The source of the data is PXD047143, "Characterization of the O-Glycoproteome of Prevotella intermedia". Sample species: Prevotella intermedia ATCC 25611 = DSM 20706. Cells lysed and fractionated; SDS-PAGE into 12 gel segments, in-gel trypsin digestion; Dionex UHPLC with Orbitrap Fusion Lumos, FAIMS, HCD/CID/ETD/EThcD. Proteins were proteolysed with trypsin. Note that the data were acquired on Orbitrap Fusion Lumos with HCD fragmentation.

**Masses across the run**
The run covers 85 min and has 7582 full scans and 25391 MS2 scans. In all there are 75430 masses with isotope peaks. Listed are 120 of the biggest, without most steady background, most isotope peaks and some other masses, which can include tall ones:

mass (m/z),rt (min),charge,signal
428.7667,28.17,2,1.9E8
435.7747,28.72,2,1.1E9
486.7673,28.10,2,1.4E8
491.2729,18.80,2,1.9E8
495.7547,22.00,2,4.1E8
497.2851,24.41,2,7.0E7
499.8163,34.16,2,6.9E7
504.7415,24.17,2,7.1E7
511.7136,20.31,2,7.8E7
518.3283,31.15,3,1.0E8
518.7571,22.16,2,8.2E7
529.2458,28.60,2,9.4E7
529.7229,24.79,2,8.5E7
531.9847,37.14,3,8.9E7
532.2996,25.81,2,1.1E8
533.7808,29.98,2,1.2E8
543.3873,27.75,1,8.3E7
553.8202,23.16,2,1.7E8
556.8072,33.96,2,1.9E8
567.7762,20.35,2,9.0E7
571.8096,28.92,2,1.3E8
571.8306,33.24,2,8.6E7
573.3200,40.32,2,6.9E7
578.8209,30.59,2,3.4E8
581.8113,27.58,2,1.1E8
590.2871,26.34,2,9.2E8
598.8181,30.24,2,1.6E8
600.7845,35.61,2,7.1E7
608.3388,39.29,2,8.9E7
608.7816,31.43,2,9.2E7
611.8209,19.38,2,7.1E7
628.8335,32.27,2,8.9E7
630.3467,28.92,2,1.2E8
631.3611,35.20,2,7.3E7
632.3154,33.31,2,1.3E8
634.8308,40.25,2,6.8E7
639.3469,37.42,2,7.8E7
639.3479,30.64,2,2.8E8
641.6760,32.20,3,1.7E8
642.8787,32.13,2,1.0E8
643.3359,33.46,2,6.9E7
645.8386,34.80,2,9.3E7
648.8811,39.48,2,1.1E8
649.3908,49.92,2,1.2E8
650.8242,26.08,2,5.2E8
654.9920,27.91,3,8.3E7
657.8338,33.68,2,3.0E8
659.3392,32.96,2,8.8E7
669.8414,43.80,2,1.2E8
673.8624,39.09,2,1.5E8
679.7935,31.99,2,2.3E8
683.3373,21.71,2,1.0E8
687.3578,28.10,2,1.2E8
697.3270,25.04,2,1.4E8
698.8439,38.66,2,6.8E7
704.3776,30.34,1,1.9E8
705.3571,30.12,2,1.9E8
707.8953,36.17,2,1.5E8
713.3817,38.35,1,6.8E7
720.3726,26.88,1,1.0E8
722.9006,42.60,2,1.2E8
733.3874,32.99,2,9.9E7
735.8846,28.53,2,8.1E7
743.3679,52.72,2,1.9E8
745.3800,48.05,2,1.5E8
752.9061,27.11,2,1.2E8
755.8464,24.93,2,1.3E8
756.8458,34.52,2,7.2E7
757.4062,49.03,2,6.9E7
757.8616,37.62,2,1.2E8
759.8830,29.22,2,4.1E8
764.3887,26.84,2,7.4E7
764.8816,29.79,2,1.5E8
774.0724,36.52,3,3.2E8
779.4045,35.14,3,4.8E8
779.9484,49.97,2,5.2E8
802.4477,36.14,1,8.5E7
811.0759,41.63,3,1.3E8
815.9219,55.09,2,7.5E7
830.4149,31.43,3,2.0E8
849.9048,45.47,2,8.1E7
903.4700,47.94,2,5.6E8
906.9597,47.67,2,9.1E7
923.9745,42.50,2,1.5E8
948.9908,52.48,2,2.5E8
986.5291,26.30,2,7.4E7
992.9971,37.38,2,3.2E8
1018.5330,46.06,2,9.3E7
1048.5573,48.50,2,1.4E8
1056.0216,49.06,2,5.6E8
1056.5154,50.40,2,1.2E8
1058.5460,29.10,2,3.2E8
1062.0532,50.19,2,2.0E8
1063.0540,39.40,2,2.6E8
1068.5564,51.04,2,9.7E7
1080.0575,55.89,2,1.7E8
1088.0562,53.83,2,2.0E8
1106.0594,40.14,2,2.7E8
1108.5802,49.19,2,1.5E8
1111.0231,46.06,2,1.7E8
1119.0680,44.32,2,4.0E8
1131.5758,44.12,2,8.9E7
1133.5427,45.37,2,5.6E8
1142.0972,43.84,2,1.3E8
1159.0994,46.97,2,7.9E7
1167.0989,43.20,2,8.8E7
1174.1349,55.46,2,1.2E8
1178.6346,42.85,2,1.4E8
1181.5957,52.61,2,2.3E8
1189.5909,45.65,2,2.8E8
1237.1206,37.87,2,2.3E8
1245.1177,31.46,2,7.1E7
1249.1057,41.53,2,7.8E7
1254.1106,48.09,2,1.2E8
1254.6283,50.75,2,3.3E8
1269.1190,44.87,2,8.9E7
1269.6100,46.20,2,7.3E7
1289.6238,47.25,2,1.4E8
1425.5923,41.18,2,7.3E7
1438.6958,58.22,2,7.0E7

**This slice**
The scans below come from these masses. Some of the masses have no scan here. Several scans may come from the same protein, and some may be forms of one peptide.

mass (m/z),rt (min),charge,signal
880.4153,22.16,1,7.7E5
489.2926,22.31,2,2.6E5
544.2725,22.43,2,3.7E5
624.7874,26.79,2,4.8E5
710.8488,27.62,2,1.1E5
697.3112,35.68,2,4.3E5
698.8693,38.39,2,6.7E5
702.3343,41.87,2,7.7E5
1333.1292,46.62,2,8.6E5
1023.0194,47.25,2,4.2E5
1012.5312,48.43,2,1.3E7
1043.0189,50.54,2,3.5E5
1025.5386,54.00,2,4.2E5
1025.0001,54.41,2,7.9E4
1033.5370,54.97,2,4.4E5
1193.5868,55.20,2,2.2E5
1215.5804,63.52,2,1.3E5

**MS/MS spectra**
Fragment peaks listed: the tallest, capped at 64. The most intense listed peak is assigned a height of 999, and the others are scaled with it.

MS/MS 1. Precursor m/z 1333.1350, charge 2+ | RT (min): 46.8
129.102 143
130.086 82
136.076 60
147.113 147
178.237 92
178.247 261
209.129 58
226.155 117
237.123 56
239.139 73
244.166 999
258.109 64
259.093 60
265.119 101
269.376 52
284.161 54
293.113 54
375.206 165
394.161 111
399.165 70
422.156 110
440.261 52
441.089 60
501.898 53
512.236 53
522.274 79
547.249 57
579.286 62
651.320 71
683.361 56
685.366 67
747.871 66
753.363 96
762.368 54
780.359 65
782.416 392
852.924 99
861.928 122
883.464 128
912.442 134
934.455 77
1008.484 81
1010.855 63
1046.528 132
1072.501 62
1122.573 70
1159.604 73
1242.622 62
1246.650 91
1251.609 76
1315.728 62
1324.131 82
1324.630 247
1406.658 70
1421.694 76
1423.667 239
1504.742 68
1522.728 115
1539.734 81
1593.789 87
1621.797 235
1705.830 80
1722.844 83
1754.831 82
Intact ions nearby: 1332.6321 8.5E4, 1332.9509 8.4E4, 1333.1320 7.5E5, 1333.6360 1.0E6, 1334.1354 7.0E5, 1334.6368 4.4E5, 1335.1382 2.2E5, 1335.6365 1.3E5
Annotation:
147.11: y1 +K
244.17: y2 +P
375.21: y3 +M
522.27: y4 +F
651.32: y5 +E
780.36: y6 +E
258.11: b2 +EQ
912.44: b8
1122.57: b10 +PI
1251.61: b11 +E
1423.67: b13 +GD
1522.73: b14 +V
1621.80: b15 +V
1722.84: b16 +T
861.93: b16++
1072.50: b19++ +YEE
129.10: y1-H2O
130.09: y1-NH3
226.16: y2-H2O
753.36: b14-NH3++
1705.83: b16-NH3
852.92: b16-H2O++
934.46: b17-H2O++
1324.13: prec-H2O++
1324.63: prec-NH3++
237.12: TY-CO internal
259.09: EE internal
265.12: TY internal
293.11: YE internal
394.16: TYE internal
422.16: YEE internal
512.24: PIEGD internal
136.08: imm. Y
Best match: EQC[+57.0215]GPALRPIEGDVVTYEEFMPK
Confidence: high

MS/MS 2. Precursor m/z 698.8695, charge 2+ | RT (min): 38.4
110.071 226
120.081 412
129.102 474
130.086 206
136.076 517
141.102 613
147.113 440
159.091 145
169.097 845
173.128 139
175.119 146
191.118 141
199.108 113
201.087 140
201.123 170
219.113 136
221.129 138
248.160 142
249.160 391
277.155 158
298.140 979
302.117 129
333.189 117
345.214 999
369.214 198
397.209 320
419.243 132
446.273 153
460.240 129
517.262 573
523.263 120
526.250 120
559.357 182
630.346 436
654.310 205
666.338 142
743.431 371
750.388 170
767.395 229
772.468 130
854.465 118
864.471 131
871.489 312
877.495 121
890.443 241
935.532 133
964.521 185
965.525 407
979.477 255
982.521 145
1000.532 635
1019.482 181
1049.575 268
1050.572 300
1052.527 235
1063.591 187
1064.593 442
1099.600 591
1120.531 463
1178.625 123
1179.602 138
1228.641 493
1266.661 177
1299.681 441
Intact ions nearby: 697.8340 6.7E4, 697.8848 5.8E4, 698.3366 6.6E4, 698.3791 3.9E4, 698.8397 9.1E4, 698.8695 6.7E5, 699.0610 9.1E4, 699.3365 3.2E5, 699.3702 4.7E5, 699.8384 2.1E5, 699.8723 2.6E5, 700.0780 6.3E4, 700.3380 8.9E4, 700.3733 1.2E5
Annotation:
147.11: y1 +K
248.16: y2 +T
345.21: y3 +P
460.24: y4 +D
517.26: y5 +G
630.35: y6 +L
743.43: y7 +L
871.49: y8 +Q
1000.53: y9 +E
1099.60: y10 +V
1228.64: y11 +E
1299.68: y12 +A
169.10: b2 +PA
298.14: b3 +E
397.21: b4 +V
526.25: b5 +E
654.31: b6 +Q
767.40: b7 +L
1052.53: b10 +LGD
129.10: y1-H2O
130.09: y1-NH3
854.47: y8-NH3
982.52: y9-H2O
141.10: a2
369.21: a4
199.11: PT internal
201.09: AE internal
Best match: PAEVEQLLGDPTK
Confidence: high

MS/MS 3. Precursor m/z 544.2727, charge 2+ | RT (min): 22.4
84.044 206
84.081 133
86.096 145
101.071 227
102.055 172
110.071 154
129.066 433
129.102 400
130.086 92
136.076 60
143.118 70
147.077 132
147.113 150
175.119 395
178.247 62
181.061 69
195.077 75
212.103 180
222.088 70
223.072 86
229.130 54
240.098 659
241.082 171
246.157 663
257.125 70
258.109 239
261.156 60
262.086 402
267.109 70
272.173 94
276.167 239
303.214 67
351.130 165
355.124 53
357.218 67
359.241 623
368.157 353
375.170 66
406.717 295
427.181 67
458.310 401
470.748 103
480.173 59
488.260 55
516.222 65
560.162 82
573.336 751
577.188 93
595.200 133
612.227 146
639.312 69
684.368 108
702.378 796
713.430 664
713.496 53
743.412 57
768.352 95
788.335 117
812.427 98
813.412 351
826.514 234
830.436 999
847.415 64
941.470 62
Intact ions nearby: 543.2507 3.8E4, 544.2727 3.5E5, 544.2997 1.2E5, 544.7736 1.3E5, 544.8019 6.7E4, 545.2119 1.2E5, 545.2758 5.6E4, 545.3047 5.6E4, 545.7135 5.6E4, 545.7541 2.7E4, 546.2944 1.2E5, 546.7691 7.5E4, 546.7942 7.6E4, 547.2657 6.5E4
Annotation:
175.12: y1 +R
246.16: y2 +A
359.24: y3 +I
458.31: y4 +V
573.34: y5 +D
702.38: y6 +E
830.44: y7 +Q
258.11: b2 +EQ
229.13: y2-NH3
684.37: y6-H2O
812.43: y7-H2O
813.41: y7-NH3
406.72: y7-H2O++
941.47: y8-NH3
470.75: y8-H2O++
240.10: b2-H2O
241.08: b2-NH3
368.16: b3-H2O
612.23: b5-H2O
102.06: a1
257.13: QQ internal
84.04: imm. E-H2O
86.10: imm. L/I
101.07: imm. Q
Best match: EQQEDVIAR
Confidence: high

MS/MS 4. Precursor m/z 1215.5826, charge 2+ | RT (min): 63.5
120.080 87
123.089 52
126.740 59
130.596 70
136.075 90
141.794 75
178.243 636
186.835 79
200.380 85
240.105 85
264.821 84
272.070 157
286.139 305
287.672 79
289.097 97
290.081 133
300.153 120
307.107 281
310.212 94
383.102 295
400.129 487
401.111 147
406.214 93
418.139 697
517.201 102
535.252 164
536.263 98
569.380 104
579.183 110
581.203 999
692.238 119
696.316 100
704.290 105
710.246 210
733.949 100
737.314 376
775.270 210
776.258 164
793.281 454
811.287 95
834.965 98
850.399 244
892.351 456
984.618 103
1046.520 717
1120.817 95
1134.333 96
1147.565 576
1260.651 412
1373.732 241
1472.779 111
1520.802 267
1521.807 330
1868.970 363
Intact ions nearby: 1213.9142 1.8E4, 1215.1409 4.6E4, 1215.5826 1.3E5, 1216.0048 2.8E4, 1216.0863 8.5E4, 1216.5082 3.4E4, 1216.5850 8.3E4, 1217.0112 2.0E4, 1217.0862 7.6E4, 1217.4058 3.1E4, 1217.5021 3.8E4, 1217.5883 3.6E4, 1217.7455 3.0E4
Annotation:
406.21: y3 +QMK
535.25: y4 +E
737.31: y6 +SD
850.40: y7 +L
1046.52: y9 +PV
1147.57: y10 +T
1260.65: y11 +L
1373.73: y12 +I
1520.80: y13 +F
290.08: b2 +[+27.9949]-M[+15.9949]N
418.14: b3 +Q
581.20: b4 +Y
710.25: b5 +E
811.29: b6 +T
272.07: b2-H2O
400.13: b3-H2O
401.11: b3-NH3
517.20: b4-CH4SO
692.24: b5-H2O
793.28: b6-H2O
892.35: b7-H2O
310.21: PVL internal
120.08: imm. F
136.08: imm. Y
1521.81: y13 13C
Best match: [+27.9949]-M[+15.9949]NQYETVFILTPVLSDEQMK
Confidence: fairly high

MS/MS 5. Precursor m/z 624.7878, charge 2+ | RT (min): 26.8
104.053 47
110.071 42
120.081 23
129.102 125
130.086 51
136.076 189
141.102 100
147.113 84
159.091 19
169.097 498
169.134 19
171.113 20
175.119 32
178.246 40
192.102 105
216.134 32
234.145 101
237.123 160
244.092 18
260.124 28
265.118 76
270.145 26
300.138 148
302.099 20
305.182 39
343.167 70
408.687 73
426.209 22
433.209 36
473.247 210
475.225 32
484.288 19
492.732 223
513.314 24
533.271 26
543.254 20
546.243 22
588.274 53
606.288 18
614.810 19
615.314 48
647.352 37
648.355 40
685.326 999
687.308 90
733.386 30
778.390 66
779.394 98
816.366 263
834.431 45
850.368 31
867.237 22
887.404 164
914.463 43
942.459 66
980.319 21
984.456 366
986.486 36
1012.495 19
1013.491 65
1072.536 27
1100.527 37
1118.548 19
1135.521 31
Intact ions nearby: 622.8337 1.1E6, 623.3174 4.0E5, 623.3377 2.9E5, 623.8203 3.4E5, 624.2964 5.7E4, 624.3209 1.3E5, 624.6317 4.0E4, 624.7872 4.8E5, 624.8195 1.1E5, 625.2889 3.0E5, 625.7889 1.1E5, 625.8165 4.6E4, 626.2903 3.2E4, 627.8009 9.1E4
Annotation:
260.12: y3 +PSG
473.25: y5 +GR
588.27: y6 +D
685.33: y7 +P
343.17: y7++
816.37: y8 +M
408.69: y8++
887.40: y9 +A
984.46: y10 +P
492.73: y10++
543.25: y11++ +T
265.12: b2 +YT
433.21: b4 +PA
546.24: b5-H2O
237.12: a2
141.10: PA-CO internal
169.10: PA internal
270.15: TPA internal
300.14: PAM internal
426.21: PDGR internal
104.05: imm. M
136.08: imm. Y
Best match: YTPAMPDGRPSG
Confidence: high

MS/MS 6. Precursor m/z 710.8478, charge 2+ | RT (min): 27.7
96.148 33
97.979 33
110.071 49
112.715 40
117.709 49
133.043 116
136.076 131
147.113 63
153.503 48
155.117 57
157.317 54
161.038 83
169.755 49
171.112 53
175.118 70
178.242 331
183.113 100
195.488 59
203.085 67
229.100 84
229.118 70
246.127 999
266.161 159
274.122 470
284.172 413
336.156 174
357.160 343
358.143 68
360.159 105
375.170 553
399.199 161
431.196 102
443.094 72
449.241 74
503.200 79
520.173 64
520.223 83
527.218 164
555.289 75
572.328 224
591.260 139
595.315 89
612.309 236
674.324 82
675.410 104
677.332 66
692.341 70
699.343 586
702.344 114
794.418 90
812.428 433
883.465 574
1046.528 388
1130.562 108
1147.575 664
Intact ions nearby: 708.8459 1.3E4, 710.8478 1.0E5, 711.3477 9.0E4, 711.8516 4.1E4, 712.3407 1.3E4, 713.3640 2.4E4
Annotation:
147.11: y1 +K
284.17: y2 +H
399.20: y3 +D
555.29: y5 +GV
612.31: y6 +G
699.34: y7 +S
812.43: y8 +I
883.47: y9 +A
1046.53: y10 +Y
1147.58: y11 +T
274.12: b2 +C[+57.0215]L
375.17: b3 +T
266.16: y2-H2O
794.42: y8-H2O
357.16: b3-H2O
520.22: b4-H2O
591.26: b5-H2O
133.04: a1
246.13: a2
336.16: TYA internal
449.24: LTYA internal
110.07: imm. H
136.08: imm. Y
Best match: C[+57.0215]LTYAISGGVDHK
Confidence: high

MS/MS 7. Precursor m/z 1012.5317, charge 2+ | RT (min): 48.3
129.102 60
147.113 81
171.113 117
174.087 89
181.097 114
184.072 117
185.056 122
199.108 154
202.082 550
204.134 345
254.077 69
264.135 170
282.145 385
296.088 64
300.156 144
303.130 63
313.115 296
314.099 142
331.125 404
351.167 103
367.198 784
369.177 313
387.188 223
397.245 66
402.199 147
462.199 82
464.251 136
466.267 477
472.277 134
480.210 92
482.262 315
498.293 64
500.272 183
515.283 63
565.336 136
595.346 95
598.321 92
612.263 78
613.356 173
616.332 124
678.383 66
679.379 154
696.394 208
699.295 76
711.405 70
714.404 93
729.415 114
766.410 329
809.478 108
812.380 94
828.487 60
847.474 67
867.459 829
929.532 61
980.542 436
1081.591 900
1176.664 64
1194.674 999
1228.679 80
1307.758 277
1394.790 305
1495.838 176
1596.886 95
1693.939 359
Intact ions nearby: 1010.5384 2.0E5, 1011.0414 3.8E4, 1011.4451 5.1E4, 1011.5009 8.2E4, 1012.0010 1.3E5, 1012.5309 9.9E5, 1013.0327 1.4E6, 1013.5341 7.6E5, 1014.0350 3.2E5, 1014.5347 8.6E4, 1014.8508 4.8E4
Annotation:
147.11: y1 +K
204.13: y2 +G
367.20: y3 +Y
466.27: y4 +V
565.34: y5 +V
679.38: y6 +N
766.41: y7 +S
867.46: y8 +T
980.54: y9 +I
1081.59: y10 +T
1194.67: y11 +L
1307.76: y12 +I
1394.79: y13 +S
1495.84: y14 +T
1596.89: y15 +T
1693.94: y16 +P
847.47: y16++
202.08: b2 +NS
331.13: b3 +E
129.10: y1-H2O
482.26: y9-NH3++
1176.66: y11-H2O
184.07: b2-H2O
185.06: b2-NH3
313.12: b3-H2O
314.10: b3-NH3
612.26: b6-H2O
699.30: b7-H2O
812.38: b8-H2O
174.09: a2
303.13: a3
171.11: PT-CO internal
181.10: PT-H2O internal
199.11: PT internal
282.15: PTT-H2O internal
300.16: PTT internal
387.19: PTTS internal
402.20: TSNV internal
500.27: PTTSI internal
613.36: PTTSIL internal
Best match: NSEPTTSILTITSNVVYGK
Confidence: high

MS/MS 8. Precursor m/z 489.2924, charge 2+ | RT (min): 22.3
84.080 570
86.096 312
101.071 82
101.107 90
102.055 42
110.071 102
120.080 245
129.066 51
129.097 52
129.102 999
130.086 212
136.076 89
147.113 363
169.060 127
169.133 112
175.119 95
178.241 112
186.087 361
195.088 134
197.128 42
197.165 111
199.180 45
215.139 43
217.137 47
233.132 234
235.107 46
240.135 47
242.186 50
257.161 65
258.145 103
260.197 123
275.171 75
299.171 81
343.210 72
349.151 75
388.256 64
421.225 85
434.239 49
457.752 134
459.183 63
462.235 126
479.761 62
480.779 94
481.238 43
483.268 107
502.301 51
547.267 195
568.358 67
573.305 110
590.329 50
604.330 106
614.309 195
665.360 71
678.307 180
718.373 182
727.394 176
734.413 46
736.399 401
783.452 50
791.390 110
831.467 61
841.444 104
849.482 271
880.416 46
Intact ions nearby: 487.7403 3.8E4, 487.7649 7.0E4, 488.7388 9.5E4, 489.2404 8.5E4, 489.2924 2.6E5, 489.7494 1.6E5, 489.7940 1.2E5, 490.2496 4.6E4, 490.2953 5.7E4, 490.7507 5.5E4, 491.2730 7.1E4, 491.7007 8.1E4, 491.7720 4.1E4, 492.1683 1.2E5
Annotation:
147.11: y1 +K
275.17: y2 +Q
388.26: y3 +I
502.30: y4 +N
665.36: y5 +Y
736.40: y6 +A
849.48: y7 +L
242.19: b2 +KL
590.33: b5 +AYN
831.47: b7 +IQ
129.10: y1-H2O
130.09: y1-NH3
257.16: y2-H2O
258.15: y2-NH3
573.31: b5-NH3
101.11: a1
480.78: prec-NH3++
349.15: AYN internal
462.24: LAYN internal
84.08: imm. K-NH3
86.10: imm. L/I
101.07: imm. Q
136.08: imm. Y
Best match: KLAYNIQK
Confidence: high

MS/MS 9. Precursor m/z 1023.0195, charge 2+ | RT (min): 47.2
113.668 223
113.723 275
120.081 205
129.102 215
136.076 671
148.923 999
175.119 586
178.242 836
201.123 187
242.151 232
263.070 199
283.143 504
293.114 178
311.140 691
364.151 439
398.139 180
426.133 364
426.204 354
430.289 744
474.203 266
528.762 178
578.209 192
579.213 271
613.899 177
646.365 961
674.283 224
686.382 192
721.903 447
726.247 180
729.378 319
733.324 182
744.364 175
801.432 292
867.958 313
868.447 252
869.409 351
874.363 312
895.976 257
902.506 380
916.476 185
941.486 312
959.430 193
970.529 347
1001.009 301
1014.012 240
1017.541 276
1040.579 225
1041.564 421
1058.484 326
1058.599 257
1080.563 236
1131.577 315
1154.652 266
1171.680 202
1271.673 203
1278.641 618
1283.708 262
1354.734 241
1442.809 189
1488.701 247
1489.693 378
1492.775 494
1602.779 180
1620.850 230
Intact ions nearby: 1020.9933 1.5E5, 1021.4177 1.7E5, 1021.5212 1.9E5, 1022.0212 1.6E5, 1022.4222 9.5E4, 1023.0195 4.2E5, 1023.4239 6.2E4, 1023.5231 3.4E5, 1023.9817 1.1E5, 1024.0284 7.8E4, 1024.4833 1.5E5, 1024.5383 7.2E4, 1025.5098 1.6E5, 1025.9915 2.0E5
Annotation:
175.12: y1 +R
430.29: y3 +VR
646.37: y5 +TD
1058.60: y9
1171.68: y10 +L
686.38: y12++ +AE
1442.81: y13 +A
721.90: y13++
867.96: y15++ +YE
941.49: y16++ +F
311.14: b2 +YF
474.20: b3 +Y
674.28: b5 +EA
874.36: b7 +AE
1058.48: b9 +LA
744.36: y6-NH3
970.53: y8-NH3
1040.58: y9-H2O
1041.56: y9-NH3
1154.65: y10-NH3
1283.71: y11-NH3
1354.73: y12-NH3
283.14: a2
1014.01: prec-H2O++
293.11: YE internal
364.15: YEA internal
120.08: imm. F
136.08: imm. Y
Best match: YFYEAAELALIDTDVRR
Confidence: high

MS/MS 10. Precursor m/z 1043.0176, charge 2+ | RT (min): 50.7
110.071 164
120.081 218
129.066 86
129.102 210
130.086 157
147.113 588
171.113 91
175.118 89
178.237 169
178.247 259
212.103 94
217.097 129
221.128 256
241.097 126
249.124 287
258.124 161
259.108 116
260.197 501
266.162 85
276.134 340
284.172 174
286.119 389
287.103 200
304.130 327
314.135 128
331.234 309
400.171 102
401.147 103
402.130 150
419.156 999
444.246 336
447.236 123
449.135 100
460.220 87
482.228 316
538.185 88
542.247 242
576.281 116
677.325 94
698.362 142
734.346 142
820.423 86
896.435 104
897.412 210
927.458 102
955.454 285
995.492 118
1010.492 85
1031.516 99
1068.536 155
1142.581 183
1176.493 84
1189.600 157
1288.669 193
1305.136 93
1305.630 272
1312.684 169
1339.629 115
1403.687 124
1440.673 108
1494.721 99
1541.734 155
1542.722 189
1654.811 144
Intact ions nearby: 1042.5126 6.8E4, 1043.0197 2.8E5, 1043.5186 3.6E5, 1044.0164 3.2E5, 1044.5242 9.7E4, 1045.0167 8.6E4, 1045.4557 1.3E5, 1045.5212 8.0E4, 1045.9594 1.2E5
Annotation:
147.11: y1 +K
260.20: y2 +I
331.23: y3 +A
482.23: y4 +C[+47.9847]
896.44: y8
1494.72: y14
249.12: b2 +TF
1189.60: b12
1288.67: b13 +V
1403.69: b14 +D
129.10: y1-H2O
130.09: y1-NH3
460.22: b5-H2O
221.13: a2
276.13: AGF internal
110.07: imm. H
120.08: imm. F
Best match: TFATGIAGFSHVVDSIC[+47.9847]AIK
Confidence: fairly high

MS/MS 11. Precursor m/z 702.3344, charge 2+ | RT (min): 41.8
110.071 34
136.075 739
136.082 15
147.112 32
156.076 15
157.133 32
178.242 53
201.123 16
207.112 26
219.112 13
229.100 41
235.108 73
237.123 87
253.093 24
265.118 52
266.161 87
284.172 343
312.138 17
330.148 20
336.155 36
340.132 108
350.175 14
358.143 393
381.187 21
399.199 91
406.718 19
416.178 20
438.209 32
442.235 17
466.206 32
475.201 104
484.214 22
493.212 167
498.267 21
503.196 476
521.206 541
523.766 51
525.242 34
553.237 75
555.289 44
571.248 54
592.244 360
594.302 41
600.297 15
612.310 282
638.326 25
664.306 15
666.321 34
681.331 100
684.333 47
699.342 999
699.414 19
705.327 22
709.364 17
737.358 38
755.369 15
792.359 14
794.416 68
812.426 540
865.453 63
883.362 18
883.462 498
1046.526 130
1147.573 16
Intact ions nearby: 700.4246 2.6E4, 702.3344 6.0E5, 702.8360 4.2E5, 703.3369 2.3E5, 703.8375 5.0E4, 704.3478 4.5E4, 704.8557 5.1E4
Relative to scan 6, this peptide measures about 17.03 Da lighter. Shared peaks include that scan's y3, y5, y6, y7, y8, y9, y10 and y11. Shifted by that mass: that scan's b3 to 358.14.
Annotation:
147.11: y1 +K
284.17: y2 +H
399.20: y3 +D
498.27: y4 +V
555.29: y5 +G
612.31: y6 +G
699.34: y7 +S
350.18: y7++
812.43: y8 +I
406.72: y8++
883.46: y9 +A
442.24: y9++
1046.53: y10 +Y
523.77: y10++
1147.57: y11 +T
358.14: b3 +C[+39.9949]LT
521.21: b4 +Y
592.24: b5 +A
705.33: b6 +I
792.36: b7 +S
266.16: y2-H2O
381.19: y3-H2O
594.30: y6-H2O
681.33: y7-H2O
794.42: y8-H2O
865.45: y9-H2O
340.13: b3-H2O
503.20: b4-H2O
229.10: a2
330.15: a3
493.21: a4
201.12: IS internal
207.11: YA-CO internal
235.11: YA internal
237.12: TY-CO internal
253.09: DH internal
265.12: TY internal
336.16: TYA internal
110.07: imm. H
136.08: imm. Y
Best match: C[+39.9949]LTYAISGGVDHK
Confidence: medium

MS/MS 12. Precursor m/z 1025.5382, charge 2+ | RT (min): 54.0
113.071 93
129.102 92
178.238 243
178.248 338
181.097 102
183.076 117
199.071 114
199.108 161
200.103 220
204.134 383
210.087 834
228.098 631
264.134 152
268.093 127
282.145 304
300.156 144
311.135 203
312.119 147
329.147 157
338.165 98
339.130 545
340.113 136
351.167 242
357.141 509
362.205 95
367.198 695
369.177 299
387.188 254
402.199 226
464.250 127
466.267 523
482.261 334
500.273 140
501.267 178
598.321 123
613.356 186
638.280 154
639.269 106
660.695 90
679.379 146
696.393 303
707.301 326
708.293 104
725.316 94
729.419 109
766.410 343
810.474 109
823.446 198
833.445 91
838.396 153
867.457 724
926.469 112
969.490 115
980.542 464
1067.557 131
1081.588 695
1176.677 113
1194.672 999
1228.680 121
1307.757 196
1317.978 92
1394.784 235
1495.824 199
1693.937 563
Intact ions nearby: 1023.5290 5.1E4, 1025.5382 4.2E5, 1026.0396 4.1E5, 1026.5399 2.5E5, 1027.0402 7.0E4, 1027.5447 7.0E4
Compared with scan 7, this peptide measures about 26.01 Da heavier. The peaks in common include scan 7's y8, y9, y10, y11, y12, y13, y14 and y16. Moved by the same mass: that scan's b2 to 228.10, b3 to 357.14.
Annotation:
204.13: y2 +GK
367.20: y3 +Y
466.27: y4 +V
679.38: y6 +NV
766.41: y7 +S
867.46: y8 +T
980.54: y9 +I
1081.59: y10 +T
1194.67: y11 +L
1307.76: y12 +I
1394.78: y13 +S
1495.82: y14 +T
1693.94: y16 +PT
228.10: b2 +[+26.0157]-NS
357.14: b3 +E
969.49: b9
129.10: y1-H2O
482.26: y9-NH3++
210.09: b2-H2O
339.13: b3-H2O
340.11: b3-NH3
638.28: b6-H2O
639.27: b6-NH3
725.32: b7-H2O
838.40: b8-H2O
113.07: a1
200.10: a2
329.15: a3
181.10: PT-H2O internal
199.11: PT internal
282.15: PTT-H2O internal
300.16: PTT internal
362.21: VVY internal
387.19: PTTS internal
402.20: TSNV internal
500.27: PTTSI internal
613.36: PTTSIL internal
Best match: [+26.0157]-NSEPTTSILTITSNVVYGK
Confidence: medium

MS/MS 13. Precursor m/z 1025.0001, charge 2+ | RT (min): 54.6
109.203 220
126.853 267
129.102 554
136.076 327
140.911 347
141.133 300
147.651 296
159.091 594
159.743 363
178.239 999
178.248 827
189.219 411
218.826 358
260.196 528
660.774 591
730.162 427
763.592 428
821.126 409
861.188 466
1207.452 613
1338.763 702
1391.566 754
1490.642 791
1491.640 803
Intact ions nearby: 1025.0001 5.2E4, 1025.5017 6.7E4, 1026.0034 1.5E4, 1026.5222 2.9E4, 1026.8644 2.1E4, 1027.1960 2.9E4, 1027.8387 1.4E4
Annotation:
260.20: y2 +LK
1207.45: b10
660.77: b11++ +I
1391.57: b12 +A
1490.64: b13 +V
129.10: y1-H2O
136.08: imm. Y
159.09: imm. W
1491.64: b13 13C
Best match: [+42.0106]-YGNDDERADEIAVWLLK
Confidence: very low

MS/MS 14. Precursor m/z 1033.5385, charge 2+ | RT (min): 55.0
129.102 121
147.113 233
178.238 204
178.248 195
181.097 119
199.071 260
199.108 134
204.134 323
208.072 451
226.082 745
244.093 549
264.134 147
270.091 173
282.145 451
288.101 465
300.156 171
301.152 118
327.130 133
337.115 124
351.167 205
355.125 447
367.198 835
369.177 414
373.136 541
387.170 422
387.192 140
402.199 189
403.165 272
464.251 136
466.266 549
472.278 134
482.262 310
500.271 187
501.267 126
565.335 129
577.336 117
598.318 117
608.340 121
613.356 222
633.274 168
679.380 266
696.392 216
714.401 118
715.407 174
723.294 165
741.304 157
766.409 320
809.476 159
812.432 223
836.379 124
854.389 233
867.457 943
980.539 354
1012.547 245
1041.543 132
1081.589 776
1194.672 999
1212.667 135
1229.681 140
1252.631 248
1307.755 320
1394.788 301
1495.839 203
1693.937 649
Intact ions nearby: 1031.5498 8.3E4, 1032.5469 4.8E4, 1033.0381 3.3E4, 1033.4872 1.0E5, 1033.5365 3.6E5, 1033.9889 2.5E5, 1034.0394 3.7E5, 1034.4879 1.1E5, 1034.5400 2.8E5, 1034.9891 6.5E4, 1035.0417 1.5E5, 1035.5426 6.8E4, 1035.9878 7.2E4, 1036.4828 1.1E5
Against scan 7, the neutral mass is about 42.01 Da heavier. The peaks in common include that scan's y8, y9, y10, y11, y12, y13, y14 and y16. Shifted by that mass: that scan's b2 to 244.09, b3 to 373.14.
Annotation:
147.11: y1 +K
204.13: y2 +G
367.20: y3 +Y
466.27: y4 +V
565.34: y5 +V
679.38: y6 +N
766.41: y7 +S
867.46: y8 +T
980.54: y9 +I
1081.59: y10 +T
1194.67: y11 +L
1307.76: y12 +I
1394.79: y13 +S
1495.84: y14 +T
1693.94: y16 +PT
244.09: b2 +[+42.0106]-NS
373.14: b3 +E
129.10: y1-H2O
482.26: y9-NH3++
226.08: b2-H2O
355.13: b3-H2O
741.30: b7-H2O
854.39: b8-H2O
181.10: PT-H2O internal
199.11: PT internal
282.15: PTT-H2O internal
300.16: PTT internal
301.15: SNV internal
402.20: TSNV internal
500.27: PTTSI internal
613.36: PTTSIL internal
Best match: [+42.0106]-NSEPTTSILTITSNVVYGK
Confidence: fairly high

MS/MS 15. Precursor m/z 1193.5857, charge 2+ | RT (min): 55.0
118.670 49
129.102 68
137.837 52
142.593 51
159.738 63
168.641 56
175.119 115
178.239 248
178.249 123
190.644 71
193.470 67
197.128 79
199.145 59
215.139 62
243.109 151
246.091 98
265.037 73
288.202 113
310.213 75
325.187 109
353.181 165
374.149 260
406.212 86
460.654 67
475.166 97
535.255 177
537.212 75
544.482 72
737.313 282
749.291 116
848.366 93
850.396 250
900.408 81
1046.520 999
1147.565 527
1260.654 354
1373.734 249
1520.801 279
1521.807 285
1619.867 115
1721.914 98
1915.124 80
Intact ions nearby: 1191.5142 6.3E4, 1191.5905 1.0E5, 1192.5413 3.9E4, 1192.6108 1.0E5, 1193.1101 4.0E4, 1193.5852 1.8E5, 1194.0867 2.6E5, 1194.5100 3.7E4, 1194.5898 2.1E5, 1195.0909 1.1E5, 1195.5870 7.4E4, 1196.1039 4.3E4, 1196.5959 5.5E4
Compared with scan 4, the neutral mass is about 43.99 Da lighter. The peaks in common include that scan's y4, y6, y7, y9, y10, y11, y12 and y13. Shifted by that mass: scan 4's b2 to 246.09, b3 to 374.15, b4 to 537.21.
Annotation:
406.21: y3 +QMK
535.26: y4 +E
737.31: y6 +SD
850.40: y7 +L
1046.52: y9 +PV
1147.57: y10 +T
1260.65: y11 +L
1373.73: y12 +I
1520.80: y13 +F
1619.87: y14 +V
246.09: b2 +MN
374.15: b3 +Q
537.21: b4 +Y
129.10: y1-H2O
749.29: b6-H2O
848.37: b7-H2O
197.13: PV internal
215.14: LT internal
243.11: NQ internal
310.21: PVL internal
1521.81: y13 13C
Best match: MNQYETVFILTPVLSDEQMK
Confidence: high

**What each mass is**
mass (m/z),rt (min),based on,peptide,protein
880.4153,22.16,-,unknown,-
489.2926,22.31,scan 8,KLAYNIQK,rpsF
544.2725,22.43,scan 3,EQQEDVIAR,pflB
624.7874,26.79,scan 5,YTPAMPDGRPSG,pflB
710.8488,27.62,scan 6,C[+57.0215]LTYAISGGVDHK,pflB
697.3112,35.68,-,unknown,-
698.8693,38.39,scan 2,PAEVEQLLGDPTK,gmd
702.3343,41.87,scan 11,C[+39.9949]LTYAISGGVDHK (uncertain),"pflB, if the peptide is right"
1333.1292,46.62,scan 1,EQC[+57.0215]GPALRPIEGDVVTYEEFMPK,pflB
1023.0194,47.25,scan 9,YFYEAAELALIDTDVRR,pflB
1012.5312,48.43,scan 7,NSEPTTSILTITSNVVYGK,pflB
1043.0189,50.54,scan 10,TFATGIAGFSHVVDSIC[+47.9847]AIK,pflB
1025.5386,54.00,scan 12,[+26.0157]-NSEPTTSILTITSNVVYGK (uncertain),"pflB, if the peptide is right"
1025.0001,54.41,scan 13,[+42.0106]-YGNDDERADEIAVWLLK (only a guess),"pflB, if the peptide is right"
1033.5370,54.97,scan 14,[+42.0106]-NSEPTTSILTITSNVVYGK,pflB
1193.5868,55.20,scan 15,MNQYETVFILTPVLSDEQMK,rpsF
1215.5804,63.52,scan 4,[+27.9949]-M[+15.9949]NQYETVFILTPVLSDEQMK,rpsF

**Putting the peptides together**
- Scans 1, 3, 5, 6, 7, 9, 10 and 14: 7 peptides of Formate acetyltransferase (pflB, A0A2D3LN74). These scans cover residues 433-445, 448-470, 496-532, 588-618 and 734-742 of its 748 residues. Scans 11, 12 and 13 may belong here too.
- Scans 4, 8 and 15: 2 peptides of Small ribosomal subunit protein bS6 (rpsF, A0A0H5BL28). These scans cover residues 1-20 and 47-54 of its 114 residues.